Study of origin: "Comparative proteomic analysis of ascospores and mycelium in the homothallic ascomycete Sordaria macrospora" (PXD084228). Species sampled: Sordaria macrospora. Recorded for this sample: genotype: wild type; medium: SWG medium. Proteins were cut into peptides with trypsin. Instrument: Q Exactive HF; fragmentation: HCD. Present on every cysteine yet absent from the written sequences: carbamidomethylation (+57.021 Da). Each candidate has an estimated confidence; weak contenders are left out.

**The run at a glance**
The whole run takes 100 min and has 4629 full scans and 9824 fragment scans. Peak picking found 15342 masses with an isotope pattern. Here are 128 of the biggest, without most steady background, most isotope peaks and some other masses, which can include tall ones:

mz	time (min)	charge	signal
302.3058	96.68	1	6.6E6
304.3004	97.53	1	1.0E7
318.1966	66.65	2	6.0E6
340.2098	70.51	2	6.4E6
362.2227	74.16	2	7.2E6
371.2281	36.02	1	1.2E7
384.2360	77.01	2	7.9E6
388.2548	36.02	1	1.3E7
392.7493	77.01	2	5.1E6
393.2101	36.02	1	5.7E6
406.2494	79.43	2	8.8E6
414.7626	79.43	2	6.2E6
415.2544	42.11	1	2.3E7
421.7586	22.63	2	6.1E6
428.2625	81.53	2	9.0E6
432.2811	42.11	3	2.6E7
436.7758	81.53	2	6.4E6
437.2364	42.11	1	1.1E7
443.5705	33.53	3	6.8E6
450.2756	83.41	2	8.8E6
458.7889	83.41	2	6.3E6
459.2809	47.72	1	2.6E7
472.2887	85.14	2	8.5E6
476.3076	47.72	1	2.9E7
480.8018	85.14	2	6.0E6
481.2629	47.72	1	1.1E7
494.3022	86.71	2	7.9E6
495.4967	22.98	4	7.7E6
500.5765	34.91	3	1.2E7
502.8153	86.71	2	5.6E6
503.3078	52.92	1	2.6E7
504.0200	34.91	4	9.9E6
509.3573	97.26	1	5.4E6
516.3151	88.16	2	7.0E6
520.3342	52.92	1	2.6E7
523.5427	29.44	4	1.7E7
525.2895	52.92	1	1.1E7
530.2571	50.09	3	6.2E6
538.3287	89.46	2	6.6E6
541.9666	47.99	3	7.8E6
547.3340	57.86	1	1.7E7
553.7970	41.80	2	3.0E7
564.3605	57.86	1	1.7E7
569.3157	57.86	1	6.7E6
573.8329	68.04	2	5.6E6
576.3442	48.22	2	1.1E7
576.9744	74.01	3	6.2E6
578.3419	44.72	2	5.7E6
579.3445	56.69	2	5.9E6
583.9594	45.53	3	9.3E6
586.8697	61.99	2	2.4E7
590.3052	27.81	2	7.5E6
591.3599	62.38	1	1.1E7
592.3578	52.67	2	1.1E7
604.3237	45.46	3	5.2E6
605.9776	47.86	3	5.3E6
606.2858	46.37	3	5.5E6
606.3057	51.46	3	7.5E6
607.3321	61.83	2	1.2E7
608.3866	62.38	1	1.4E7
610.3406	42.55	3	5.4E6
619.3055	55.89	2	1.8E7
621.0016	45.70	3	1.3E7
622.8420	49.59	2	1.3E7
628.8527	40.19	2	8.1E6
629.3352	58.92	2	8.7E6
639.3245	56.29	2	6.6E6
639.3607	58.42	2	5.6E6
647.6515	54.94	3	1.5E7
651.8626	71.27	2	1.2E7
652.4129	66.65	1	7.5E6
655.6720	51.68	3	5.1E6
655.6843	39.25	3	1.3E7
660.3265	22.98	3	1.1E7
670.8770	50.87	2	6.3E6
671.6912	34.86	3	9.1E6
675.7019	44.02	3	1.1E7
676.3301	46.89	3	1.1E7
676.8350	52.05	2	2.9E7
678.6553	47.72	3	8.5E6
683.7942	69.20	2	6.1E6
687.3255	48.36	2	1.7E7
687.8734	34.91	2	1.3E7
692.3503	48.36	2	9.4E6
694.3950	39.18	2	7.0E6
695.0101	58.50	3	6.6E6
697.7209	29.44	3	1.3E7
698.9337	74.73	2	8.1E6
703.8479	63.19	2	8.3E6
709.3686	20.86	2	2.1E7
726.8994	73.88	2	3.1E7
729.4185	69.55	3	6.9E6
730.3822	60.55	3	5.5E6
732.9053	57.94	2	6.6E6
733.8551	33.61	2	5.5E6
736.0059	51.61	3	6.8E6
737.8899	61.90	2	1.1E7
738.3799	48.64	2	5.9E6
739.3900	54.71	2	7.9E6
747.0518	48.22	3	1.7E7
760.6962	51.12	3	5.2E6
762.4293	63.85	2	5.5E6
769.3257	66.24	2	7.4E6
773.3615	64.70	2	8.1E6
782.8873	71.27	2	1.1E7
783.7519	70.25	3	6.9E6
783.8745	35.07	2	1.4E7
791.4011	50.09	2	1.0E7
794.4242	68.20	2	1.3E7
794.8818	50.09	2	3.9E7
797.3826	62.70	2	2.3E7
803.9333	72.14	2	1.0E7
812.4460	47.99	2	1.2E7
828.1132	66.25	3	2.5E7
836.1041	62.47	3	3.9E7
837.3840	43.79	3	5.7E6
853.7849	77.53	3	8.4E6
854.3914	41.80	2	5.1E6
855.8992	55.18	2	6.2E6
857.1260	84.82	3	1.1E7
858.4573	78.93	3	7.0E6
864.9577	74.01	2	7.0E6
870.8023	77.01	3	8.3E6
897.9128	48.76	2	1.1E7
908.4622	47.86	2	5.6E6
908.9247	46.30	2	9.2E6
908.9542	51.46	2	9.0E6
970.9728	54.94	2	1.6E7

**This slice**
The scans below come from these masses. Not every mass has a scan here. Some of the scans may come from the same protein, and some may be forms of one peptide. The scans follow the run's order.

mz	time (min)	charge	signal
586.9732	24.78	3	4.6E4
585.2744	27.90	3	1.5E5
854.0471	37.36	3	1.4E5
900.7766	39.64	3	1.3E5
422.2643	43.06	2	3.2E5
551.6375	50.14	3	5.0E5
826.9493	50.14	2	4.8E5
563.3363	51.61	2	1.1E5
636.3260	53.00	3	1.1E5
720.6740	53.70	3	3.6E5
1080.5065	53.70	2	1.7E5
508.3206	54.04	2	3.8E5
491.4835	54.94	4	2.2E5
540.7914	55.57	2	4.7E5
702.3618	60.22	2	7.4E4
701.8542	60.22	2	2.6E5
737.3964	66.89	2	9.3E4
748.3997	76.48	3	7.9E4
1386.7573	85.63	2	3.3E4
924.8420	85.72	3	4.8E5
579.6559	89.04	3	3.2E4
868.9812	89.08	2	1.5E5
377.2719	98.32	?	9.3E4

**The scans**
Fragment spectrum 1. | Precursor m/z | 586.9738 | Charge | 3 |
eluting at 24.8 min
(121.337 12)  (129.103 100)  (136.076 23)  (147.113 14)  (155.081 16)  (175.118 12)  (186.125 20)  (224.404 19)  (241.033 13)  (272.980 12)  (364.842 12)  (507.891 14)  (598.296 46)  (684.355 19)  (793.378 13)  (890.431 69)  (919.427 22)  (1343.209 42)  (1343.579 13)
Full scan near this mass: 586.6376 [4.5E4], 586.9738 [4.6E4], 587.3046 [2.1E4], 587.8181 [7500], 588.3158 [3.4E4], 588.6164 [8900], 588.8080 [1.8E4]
Candidate sequences:
- KPYTGHLAPGVADEFR at M+1: 0.90
Source protein: DUF1750-domain-containing protein (SMACR_02833, A0A8S9A2K1)
Explained peaks: 136.076 [imm(Y)] | 175.118 [y1] | 684.355 [b6] | 793.378 [y7] | 890.431 [y8]

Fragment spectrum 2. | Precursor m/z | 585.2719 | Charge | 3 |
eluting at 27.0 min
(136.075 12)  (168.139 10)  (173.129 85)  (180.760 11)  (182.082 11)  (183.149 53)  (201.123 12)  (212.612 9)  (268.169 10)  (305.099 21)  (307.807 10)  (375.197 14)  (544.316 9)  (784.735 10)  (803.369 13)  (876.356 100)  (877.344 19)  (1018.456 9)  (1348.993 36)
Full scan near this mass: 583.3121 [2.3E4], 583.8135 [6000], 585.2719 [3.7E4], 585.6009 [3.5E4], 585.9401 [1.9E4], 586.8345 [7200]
Candidate sequences:
- TVPLGWSHPECDAER: 0.60
Source protein: 3-phytase (SMACR_02975, A0A8S8ZYR7), if the peptide is right
Explained peaks: 173.129 [a2] | 201.123 [b2] | 375.197 [y3] | 876.356 [y7]

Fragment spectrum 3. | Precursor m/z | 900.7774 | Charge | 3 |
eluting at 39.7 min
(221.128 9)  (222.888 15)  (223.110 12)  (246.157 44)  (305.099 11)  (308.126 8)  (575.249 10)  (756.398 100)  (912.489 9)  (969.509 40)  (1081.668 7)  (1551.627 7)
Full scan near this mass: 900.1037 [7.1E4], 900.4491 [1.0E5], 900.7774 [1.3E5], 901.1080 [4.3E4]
Candidate sequences:
- SYGVANPNANANANGGSGLGGVPAGVADAR at M+2: 0.45
- SYGVANPNANANAN(+0.98)GGSGLGGVPAGVADAR at M+1: 0.10
Source protein: Carboxylic ester hydrolase (SMACR_04696, A0A8S8ZTG2), if the peptide is right
Explained peaks (top candidate): 223.110 [a2] | 246.157 [y2] | 308.126 [b3] | 575.249 [b6-NH3] | 756.398 [y8] | 912.489 [y10] | 969.509 [y11]

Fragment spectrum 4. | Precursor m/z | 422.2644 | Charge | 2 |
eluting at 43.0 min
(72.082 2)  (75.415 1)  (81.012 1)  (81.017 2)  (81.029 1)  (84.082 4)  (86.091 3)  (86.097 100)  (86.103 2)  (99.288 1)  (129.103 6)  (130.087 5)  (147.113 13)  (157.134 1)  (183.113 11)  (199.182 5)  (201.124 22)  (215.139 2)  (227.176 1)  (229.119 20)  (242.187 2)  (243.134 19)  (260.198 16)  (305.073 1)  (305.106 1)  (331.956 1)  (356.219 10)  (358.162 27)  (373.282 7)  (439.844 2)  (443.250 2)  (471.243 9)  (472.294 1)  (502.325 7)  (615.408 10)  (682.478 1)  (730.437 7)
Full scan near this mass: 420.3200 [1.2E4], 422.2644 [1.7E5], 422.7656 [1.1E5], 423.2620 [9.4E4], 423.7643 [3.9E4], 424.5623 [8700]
Candidate sequences:
- LDIEIIK: 0.99
Source protein: 3-phytase (SMACR_02975, A0A8S8ZYR7)
Explained peaks: 84.082 [imm(K-NH3)] | 86.097 [imm(L/I)] | 129.103 [y1-H2O] | 130.087 [y1-NH3] | 147.113 [y1] | 199.182 [int. II-CO] | 201.124 [a2] | 215.139 [int. IE-CO] | 227.176 [int. II] | 229.119 [b2] | 242.187 [y2-H2O] | 243.134 [int. IE] | 260.198 [y2] | 356.219 [int. IEI] | 358.162 [int. DIE] | 373.282 [y3] | 443.250 [a4] | 471.243 [b4] | 502.325 [y4] | 615.408 [y5] | 730.437 [y6]

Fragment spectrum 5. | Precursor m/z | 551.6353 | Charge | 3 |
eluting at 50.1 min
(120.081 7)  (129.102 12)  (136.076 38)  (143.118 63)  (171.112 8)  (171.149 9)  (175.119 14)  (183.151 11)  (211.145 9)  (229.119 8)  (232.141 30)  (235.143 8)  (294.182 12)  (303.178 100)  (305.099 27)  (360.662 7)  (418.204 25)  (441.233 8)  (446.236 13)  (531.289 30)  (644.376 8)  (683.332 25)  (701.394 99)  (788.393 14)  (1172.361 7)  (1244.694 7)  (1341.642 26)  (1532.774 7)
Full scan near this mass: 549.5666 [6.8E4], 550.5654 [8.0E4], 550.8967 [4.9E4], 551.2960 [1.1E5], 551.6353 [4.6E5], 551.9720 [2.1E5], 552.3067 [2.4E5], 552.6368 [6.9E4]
Candidate sequences:
- GIPLTEQNVGLLDQR: 0.90
Source protein: Carboxylic ester hydrolase (SMACR_04696, A0A8S8ZTG2)
Explained peaks: 143.118 [a2] | 171.112 [b2] | 175.119 [y1] | 183.151 [int. IP-CO] | 211.145 [int. IP] | 229.119 [int. LD] | 303.178 [y2] | 418.204 [y3] | 441.233 [int. PLTE] | 531.289 [y4] | 644.376 [y5] | 683.332 [int. PLTEQN] | 701.394 [y6]

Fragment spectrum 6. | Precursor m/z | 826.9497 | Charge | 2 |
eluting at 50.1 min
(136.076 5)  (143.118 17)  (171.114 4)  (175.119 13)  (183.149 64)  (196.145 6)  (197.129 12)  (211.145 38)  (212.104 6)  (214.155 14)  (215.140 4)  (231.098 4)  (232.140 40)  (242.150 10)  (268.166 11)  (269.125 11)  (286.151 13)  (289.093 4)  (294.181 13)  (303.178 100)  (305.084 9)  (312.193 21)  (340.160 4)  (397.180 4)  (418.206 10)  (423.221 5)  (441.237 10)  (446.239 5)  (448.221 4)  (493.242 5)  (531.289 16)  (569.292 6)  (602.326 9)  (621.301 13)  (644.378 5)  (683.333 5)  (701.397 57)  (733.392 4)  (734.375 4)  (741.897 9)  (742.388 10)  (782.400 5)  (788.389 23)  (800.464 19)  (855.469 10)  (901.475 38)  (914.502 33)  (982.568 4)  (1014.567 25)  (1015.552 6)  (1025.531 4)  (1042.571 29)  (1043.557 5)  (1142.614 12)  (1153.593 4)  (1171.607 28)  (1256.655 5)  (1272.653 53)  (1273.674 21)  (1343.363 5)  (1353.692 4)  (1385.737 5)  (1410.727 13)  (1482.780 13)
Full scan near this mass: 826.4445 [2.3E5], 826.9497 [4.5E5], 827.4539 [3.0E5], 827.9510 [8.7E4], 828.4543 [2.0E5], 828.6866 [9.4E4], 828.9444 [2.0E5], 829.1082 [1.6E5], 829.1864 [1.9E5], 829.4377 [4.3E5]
Same neutral mass as scan 5, in a different charge state and at about the same time. Recurring here: that scan's b2, y1, y2, y3, y4, y5 and y6.
Candidate sequences:
- GIPLTEQNVGLLDQR: 0.90
Source protein: Carboxylic ester hydrolase (SMACR_04696, A0A8S8ZTG2)
Explained peaks: 143.118 [a2] | 171.114 [b2] | 175.119 [y1] | 183.149 [int. IP-CO] | 197.129 [int. LT-H2O] | 211.145 [int. IP] | 215.140 [int. LT] | 231.098 [int. TE] | 268.166 [b3] | 286.151 [y2-NH3] | 294.181 [int. PLT-H2O] | 303.178 [y2] | 312.193 [int. PLT] | 418.206 [y3] | 441.237 [int. PLTE] | 531.289 [y4] | 569.292 [int. PLTEQ] | 644.378 [y5] | 683.333 [int. PLTEQN] | 701.397 [y6] | 733.392 [y13-NH3(2+)] | 741.897 [y13(2+)] | 800.464 [y7] | 914.502 [y8] | 1025.531 [y9-NH3] | 1042.571 [y9] | 1153.593 [y10-H2O] | 1171.607 [y10] | 1272.653 [y11] | 1385.737 [y12] | 1482.780 [y13]

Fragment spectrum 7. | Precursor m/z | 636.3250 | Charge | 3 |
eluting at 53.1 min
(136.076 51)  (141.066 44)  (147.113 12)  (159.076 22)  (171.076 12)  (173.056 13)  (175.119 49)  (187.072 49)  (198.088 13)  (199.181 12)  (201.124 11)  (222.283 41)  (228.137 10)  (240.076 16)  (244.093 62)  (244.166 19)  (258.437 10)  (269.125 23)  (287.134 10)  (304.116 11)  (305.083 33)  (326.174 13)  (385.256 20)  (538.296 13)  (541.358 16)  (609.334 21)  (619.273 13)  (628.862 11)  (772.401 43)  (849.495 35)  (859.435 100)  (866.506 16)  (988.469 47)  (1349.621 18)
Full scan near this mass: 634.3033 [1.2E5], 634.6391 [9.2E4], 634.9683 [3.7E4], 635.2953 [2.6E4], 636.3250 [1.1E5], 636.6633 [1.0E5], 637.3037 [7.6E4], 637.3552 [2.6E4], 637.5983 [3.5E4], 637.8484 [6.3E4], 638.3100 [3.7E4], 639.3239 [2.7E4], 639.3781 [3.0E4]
Candidate sequences:
- ADGASTDYFLPLDRPLR: 0.80
Source protein: Pro-apoptotic serine protease NMA111 (SMACR_12614, A0A8S8ZTL7), if the peptide is right
Explained peaks: 136.076 [imm(Y)] | 159.076 [a2] | 175.119 [y1] | 187.072 [b2] | 244.093 [b3] | 304.116 [int. STD] | 326.174 [int. PLD] | 385.256 [y3] | 541.358 [y4] | 849.495 [y7-NH3]

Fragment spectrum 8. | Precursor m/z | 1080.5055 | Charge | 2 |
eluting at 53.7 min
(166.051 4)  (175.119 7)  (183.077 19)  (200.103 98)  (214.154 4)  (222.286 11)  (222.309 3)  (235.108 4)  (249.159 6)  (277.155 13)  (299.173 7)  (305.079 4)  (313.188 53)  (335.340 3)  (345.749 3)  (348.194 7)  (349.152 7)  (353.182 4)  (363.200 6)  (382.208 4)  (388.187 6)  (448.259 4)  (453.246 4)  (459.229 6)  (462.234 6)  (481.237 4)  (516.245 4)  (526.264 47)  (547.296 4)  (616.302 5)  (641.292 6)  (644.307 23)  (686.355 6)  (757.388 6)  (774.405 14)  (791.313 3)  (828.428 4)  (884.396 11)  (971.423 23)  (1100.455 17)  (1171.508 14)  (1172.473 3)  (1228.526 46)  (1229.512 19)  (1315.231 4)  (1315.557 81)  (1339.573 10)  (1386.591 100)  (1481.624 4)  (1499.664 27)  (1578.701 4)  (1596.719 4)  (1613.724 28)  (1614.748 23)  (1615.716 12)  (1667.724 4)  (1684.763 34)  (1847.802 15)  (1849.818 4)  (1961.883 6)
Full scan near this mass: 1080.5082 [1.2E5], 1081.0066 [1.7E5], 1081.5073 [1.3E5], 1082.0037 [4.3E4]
Candidate sequences:
- AQLYANLASGAESGWDYSTR: 0.99
Source protein: Trehalase (SMACR_00220, A0A8S9A3Y8)
Explained peaks: 175.119 [y1] | 183.077 [b2-NH3] | 200.103 [b2] | 235.108 [int. YA] | 249.159 [int. LY-CO] | 277.155 [int. LY] | 299.173 [int. ANL] | 313.188 [b3] | 348.194 [int. LYA] | 349.152 [int. YAN] | 363.200 [y3] | 459.229 [b4-NH3] | 462.234 [int. LYAN] | 526.264 [y4] | 547.296 [b5] | 641.292 [y5] | 644.307 [b6-NH3] | 757.388 [b7-NH3] | 828.428 [b8-NH3] | 884.396 [y7] | 971.423 [y8] | 1100.455 [y9] | 1171.508 [y10] | 1228.526 [y11] | 1315.557 [y12] | 1386.591 [y13] | 1499.664 [y14] | 1613.724 [y15] | 1667.724 [y16-NH3] | 1684.763 [y16]

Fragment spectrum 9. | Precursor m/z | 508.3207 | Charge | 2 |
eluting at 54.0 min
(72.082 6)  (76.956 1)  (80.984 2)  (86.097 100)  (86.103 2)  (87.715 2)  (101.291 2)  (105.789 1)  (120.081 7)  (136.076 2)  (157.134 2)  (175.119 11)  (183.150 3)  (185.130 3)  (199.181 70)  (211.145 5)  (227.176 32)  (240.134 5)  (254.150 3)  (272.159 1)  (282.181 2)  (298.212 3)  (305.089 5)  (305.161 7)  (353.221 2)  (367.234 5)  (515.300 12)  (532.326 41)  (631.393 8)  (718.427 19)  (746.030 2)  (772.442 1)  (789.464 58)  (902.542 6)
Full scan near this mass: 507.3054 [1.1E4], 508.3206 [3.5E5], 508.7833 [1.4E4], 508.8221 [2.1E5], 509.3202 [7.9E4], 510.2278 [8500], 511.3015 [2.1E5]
Candidate sequences:
- LLASVPLFR: 0.99
Source protein: Carboxylic ester hydrolase (SMACR_04696, A0A8S8ZTG2)
Explained peaks: 72.082 [imm(V)] | 86.097 [imm(L/I)] | 120.081 [imm(F)] | 157.134 [int. LA-CO] | 175.119 [y1] | 183.150 [int. PL-CO] | 185.130 [int. LA] | 199.181 [a2] | 211.145 [int. PL] | 227.176 [b2] | 254.150 [int. LAS-H2O] | 272.159 [int. LAS] | 298.212 [b3] | 305.161 [y2-NH3] | 367.234 [b4-H2O] | 515.300 [y4-NH3] | 532.326 [y4] | 631.393 [y5] | 718.427 [y6] | 772.442 [y7-NH3] | 789.464 [y7] | 902.542 [y8]

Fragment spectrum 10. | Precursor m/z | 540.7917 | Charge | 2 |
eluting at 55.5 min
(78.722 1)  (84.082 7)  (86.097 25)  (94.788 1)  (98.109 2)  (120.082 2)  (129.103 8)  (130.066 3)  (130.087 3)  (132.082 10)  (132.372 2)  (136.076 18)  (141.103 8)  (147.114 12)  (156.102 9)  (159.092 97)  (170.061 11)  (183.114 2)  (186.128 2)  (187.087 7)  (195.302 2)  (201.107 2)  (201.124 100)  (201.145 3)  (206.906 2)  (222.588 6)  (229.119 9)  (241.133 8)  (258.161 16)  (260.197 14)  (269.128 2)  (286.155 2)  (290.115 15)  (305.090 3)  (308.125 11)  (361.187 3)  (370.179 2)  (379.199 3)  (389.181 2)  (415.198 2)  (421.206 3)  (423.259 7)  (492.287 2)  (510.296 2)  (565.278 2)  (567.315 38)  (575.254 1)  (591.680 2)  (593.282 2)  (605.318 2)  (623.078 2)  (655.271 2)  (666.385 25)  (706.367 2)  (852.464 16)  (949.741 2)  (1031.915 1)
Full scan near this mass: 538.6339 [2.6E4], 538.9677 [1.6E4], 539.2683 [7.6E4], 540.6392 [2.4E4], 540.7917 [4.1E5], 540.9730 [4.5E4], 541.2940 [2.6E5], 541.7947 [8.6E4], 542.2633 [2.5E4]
Candidate sequences:
- DIWVGSYLK: 0.99
Source protein: 3-phytase (SMACR_02975, A0A8S8ZYR7)
Explained peaks: 84.082 [imm(K-NH3)] | 86.097 [imm(L/I)] | 129.103 [y1-H2O] | 130.087 [y1-NH3] | 136.076 [imm(Y)] | 147.114 [y1] | 159.092 [imm(W)] | 201.124 [a2] | 229.119 [b2] | 258.161 [int. WV-CO] | 260.197 [y2] | 286.155 [int. WV] | 290.115 [int. GSY-H2O] | 308.125 [int. GSY] | 415.198 [b3] | 421.206 [int. GSYL] | 423.259 [y3] | 492.287 [y4-H2O] | 510.296 [y4] | 567.315 [y5] | 666.385 [y6] | 852.464 [y7]

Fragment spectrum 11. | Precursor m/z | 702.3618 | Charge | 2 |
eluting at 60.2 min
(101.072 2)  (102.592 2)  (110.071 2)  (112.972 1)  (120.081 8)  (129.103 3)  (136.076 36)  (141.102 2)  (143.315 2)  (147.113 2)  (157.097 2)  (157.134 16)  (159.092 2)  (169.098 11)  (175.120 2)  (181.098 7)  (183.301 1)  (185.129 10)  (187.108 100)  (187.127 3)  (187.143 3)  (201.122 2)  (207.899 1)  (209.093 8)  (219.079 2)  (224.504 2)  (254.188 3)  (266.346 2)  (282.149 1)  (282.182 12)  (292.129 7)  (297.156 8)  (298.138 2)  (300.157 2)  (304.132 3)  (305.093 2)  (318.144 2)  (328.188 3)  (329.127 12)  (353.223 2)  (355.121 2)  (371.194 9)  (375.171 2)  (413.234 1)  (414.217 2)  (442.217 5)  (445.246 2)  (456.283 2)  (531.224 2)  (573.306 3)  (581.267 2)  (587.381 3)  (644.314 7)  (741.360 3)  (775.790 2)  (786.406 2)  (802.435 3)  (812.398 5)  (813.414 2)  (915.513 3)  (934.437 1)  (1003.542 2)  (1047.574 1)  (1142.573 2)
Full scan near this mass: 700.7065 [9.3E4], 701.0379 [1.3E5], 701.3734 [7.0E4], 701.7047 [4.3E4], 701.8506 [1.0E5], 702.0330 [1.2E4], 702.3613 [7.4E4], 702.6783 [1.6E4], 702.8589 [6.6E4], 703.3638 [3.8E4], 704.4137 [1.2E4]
Candidate sequences:
- AIEGLCPAIYQPA at M+1: 0.99
Source protein: Carboxylic ester hydrolase (SMACR_04696, A0A8S8ZTG2)
Explained peaks: 101.072 [imm(Q)] | 136.076 [imm(Y)] | 157.134 [a2] | 169.098 [y2-H2O] | 185.129 [b2] | 187.108 [y2] | 282.182 [int. PAI] | 292.129 [int. YQ] | 297.156 [y3-H2O] | 298.138 [y3-NH3] | 300.157 [int. IEG] | 329.127 [int. CPA] | 371.194 [b4] | 445.246 [int. PAIY] | 573.306 [int. PAIYQ] | 644.314 [b6] | 741.360 [b7] | 812.398 [b8]

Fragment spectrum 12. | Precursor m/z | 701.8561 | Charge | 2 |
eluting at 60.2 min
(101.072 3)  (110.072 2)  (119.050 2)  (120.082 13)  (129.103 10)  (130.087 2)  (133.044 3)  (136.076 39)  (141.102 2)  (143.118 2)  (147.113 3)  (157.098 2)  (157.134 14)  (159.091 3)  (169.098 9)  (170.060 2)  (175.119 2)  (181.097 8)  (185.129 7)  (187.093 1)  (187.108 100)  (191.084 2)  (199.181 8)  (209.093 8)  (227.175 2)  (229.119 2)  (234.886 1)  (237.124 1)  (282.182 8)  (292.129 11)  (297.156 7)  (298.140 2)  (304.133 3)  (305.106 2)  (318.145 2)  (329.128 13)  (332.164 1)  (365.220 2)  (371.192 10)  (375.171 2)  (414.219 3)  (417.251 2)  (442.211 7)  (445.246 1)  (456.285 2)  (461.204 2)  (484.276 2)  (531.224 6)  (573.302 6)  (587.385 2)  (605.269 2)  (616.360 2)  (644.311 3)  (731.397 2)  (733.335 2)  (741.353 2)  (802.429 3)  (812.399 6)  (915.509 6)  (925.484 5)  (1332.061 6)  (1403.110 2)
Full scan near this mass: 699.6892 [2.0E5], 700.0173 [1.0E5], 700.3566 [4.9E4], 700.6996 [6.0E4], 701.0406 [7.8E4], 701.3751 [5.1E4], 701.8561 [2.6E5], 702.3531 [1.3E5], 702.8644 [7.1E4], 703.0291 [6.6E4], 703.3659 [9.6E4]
Candidate sequences:
- AIEGLCPAIYQPA: 0.99
Source protein: Carboxylic ester hydrolase (SMACR_04696, A0A8S8ZTG2)
Explained peaks: 101.072 [imm(Q)] | 133.044 [imm(C(cam))] | 136.076 [imm(Y)] | 157.134 [a2] | 169.098 [y2-H2O] | 185.129 [b2] | 187.108 [y2] | 282.182 [int. PAI] | 292.129 [int. YQ] | 297.156 [y3-H2O] | 298.140 [y3-NH3] | 329.128 [int. CPA] | 371.192 [b4] | 442.211 [int. LCPA] | 445.246 [int. PAIY] | 456.285 [a5] | 461.204 [y4-NH3] | 484.276 [b5] | 573.302 [int. PAIYQ] | 644.311 [b6] | 741.353 [b7] | 812.399 [b8] | 925.484 [b9]

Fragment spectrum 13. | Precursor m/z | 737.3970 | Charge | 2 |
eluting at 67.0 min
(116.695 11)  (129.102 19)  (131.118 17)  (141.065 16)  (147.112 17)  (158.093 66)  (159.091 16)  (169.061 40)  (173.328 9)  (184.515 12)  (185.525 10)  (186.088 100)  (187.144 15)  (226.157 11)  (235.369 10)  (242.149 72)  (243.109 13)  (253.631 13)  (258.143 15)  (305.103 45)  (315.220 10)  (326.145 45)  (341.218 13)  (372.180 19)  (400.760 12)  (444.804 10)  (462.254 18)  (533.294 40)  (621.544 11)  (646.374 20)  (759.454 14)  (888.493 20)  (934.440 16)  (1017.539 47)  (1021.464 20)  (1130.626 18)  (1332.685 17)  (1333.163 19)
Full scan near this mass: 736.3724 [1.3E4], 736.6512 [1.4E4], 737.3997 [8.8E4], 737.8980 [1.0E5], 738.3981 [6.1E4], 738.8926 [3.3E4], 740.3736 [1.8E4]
Candidate sequences:
- NAGTIEEILASVEK: 0.99
Source protein: DUF1750-domain-containing protein (SMACR_02833, A0A8S9A2K1)
Explained peaks: 129.102 [y1-H2O] | 147.112 [y1] | 158.093 [a2] | 169.061 [b2-NH3] | 186.088 [b2] | 243.109 [b3] | 258.143 [y2-H2O] | 326.145 [b4-H2O] | 462.254 [y4] | 533.294 [y5] | 646.374 [y6] | 759.454 [y7] | 888.493 [y8] | 1017.539 [y9] | 1130.626 [y10]

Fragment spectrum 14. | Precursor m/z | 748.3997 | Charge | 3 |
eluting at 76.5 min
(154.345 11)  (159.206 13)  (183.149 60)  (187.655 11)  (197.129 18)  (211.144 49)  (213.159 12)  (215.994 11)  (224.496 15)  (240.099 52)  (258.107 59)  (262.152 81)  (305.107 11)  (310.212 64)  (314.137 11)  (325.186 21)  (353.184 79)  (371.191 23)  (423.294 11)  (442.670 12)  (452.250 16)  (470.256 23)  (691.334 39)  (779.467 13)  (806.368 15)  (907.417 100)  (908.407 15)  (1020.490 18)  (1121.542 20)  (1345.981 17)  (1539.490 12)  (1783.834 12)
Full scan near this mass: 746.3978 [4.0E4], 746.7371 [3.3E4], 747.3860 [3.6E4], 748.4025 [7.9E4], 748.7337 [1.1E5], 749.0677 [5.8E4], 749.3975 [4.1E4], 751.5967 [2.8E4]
Candidate sequences:
- EQIVPIVLTETLTDNSIDSR: 0.99
Source protein: SYO1-like TPR repeats domain-containing protein (SMACR_04804, A0A8S9A4B4)
Explained peaks: 183.149 [int. PI-CO] | 197.129 [int. VP] | 211.144 [int. PI] | 213.159 [int. IV] | 240.099 [b2-H2O] | 258.107 [b2] | 262.152 [y2] | 310.212 [int. IVP] | 353.184 [b3-H2O] | 371.191 [b3] | 423.294 [int. IVPI] | 452.250 [b4-H2O] | 470.256 [b4] | 691.334 [y6] | 779.467 [b7] | 806.368 [y7] | 907.417 [y8] | 1020.490 [y9] | 1121.542 [y10]

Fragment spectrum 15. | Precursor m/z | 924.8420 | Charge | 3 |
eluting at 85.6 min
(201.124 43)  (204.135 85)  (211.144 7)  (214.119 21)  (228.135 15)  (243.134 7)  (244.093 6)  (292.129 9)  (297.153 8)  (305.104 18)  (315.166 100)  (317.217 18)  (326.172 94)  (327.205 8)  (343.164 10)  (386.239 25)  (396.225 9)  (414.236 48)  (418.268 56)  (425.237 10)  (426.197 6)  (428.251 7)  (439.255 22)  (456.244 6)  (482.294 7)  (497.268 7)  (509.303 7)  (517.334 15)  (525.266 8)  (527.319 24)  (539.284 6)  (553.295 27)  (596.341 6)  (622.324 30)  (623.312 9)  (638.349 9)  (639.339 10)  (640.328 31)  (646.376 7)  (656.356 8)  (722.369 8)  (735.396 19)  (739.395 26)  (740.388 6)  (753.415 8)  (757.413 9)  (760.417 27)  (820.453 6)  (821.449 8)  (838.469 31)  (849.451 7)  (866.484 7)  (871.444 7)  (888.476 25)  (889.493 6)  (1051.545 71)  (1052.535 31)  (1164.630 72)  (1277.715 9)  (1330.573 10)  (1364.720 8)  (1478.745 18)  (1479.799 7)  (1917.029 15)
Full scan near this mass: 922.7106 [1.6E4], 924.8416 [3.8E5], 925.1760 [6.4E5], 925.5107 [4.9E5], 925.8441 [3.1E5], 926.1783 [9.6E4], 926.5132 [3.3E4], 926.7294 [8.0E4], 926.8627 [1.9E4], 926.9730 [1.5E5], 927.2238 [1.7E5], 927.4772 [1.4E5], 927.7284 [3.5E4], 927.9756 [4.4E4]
Candidate sequences:
- SLNVLETVPIDLNSILYQNEVTIGK: 0.99
Source protein: Trehalase (SMACR_00220, A0A8S9A3Y8)
Explained peaks: 201.124 [b2] | 204.135 [y2] | 211.144 [int. PI] | 214.119 [int. NV] | 228.135 [int. LN] | 243.134 [int. LE] | 244.093 [int. NE] | 292.129 [int. YQ] | 297.153 [b3-H2O] | 315.166 [b3] | 317.217 [y3] | 326.172 [int. PID] | 327.205 [int. LNV] | 343.164 [int. DLN] | 386.239 [a4] | 396.225 [b4-H2O] | 414.236 [b4] | 418.268 [y4] | 425.237 [int. VPID] | 428.251 [int. LNSI] | 439.255 [int. PIDL] | 456.244 [int. NVLE] | 509.303 [b5-H2O] | 517.334 [y5] | 527.319 [b5] | 553.295 [int. PIDLN] | 638.349 [b6-H2O] | 639.339 [b6-NH3] | 640.328 [int. PIDLNS] | 646.376 [y6] | 656.356 [b6] | 739.395 [b7-H2O] | 740.388 [b7-NH3] | 757.413 [b7] | 760.417 [y7] | 838.469 [b8-H2O] | 871.444 [y8-NH3] | 888.476 [y8] | 1051.545 [y9] | 1164.630 [y10] | 1277.715 [y11] | 1364.720 [y12] | 1917.029 [y17]

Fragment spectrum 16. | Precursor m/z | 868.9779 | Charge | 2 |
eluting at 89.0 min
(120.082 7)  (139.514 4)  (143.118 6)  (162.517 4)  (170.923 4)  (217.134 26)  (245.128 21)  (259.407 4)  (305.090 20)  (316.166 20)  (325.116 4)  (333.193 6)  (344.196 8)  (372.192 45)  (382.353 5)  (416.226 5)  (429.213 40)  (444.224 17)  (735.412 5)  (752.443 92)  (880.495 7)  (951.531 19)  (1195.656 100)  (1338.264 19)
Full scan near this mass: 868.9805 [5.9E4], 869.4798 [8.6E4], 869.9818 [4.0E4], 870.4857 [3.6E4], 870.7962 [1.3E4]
Candidate sequences:
- (-17.03)-QFLGIPFAQPPVGNLR: 0.90
Source protein: Carboxylic ester hydrolase (SMACR_04696, A0A8S8ZTG2)
Explained peaks: 120.082 [imm(F)] | 217.134 [int. PF-CO] | 245.128 [int. PF] | 316.166 [int. PFA] | 344.196 [a3] | 372.192 [b3] | 429.213 [b4] | 444.224 [int. PFAQ] | 735.412 [y7-NH3] | 752.443 [y7] | 880.495 [y8] | 951.531 [y9] | 1195.656 [y11]

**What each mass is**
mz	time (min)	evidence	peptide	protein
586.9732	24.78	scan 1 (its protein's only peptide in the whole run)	KPYTGHLAPGVADEFR at M+1	DUF1750-domain-containing protein (A0A8S9A2K1) (rests on one peptide)
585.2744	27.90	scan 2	TVPLGWSHPECDAER (uncertain)	3-phytase (A0A8S8ZYR7), if the peptide is right
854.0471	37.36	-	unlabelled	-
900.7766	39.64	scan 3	SYGVANPNANANANGGSGLGGVPAGVADAR at M+2 (only a guess)	Carboxylic ester hydrolase (A0A8S8ZTG2), if the peptide is right
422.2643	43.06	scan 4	LDIEIIK	3-phytase (A0A8S8ZYR7)
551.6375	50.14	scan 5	GIPLTEQNVGLLDQR	Carboxylic ester hydrolase (A0A8S8ZTG2)
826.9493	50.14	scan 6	GIPLTEQNVGLLDQR	Carboxylic ester hydrolase (A0A8S8ZTG2)
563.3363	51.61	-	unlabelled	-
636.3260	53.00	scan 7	ADGASTDYFLPLDRPLR (uncertain)	Pro-apoptotic serine protease NMA111 (A0A8S8ZTL7), if the peptide is right
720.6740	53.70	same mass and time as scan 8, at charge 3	AQLYANLASGAESGWDYSTR	Trehalase (A0A8S9A3Y8)
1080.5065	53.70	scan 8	AQLYANLASGAESGWDYSTR	Trehalase (A0A8S9A3Y8)
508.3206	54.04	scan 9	LLASVPLFR	Carboxylic ester hydrolase (A0A8S8ZTG2)
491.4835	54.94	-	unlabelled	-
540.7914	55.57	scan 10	DIWVGSYLK	3-phytase (A0A8S8ZYR7)
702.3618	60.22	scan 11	AIEGLCPAIYQPA at M+1	Carboxylic ester hydrolase (A0A8S8ZTG2)
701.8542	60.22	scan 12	AIEGLCPAIYQPA	Carboxylic ester hydrolase (A0A8S8ZTG2)
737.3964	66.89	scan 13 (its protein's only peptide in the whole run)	NAGTIEEILASVEK	DUF1750-domain-containing protein (A0A8S9A2K1) (rests on one peptide)
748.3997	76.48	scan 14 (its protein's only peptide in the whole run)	EQIVPIVLTETLTDNSIDSR	SYO1-like TPR repeats domain-containing protein (A0A8S9A4B4) (rests on one peptide)
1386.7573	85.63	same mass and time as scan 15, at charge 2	SLNVLETVPIDLNSILYQNEVTIGK	Trehalase (A0A8S9A3Y8)
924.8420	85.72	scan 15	SLNVLETVPIDLNSILYQNEVTIGK	Trehalase (A0A8S9A3Y8)
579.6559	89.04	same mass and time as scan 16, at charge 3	(-17.03)-QFLGIPFAQPPVGNLR	Carboxylic ester hydrolase (A0A8S8ZTG2)
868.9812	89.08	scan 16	(-17.03)-QFLGIPFAQPPVGNLR	Carboxylic ester hydrolase (A0A8S8ZTG2)
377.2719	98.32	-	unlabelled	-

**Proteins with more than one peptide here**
- Scans 1 and 13: 2 peptides of DUF1750-domain-containing protein (SMACR_02833, A0A8S9A2K1). These scans cover residues 348-363 and 436-449 of its 717 residues.
- Scans 4 and 10: 2 peptides of 3-phytase (SMACR_02975, A0A8S8ZYR7). These scans cover residues 344-352 and 515-521 of its 599 residues. Scan 2 may belong here too.
- Scans 5, 6, 9, 11, 12 and 16: 4 peptides of Carboxylic ester hydrolase (SMACR_04696, A0A8S8ZTG2). These scans cover residues 106-121, 246-260, 455-463 and 582-594 of its 594 residues. Scan 3 may belong here too.
- Scans 8 and 15: 2 peptides of Trehalase (SMACR_00220, A0A8S9A3Y8). These scans cover residues 327-346 and 364-388 of its 686 residues.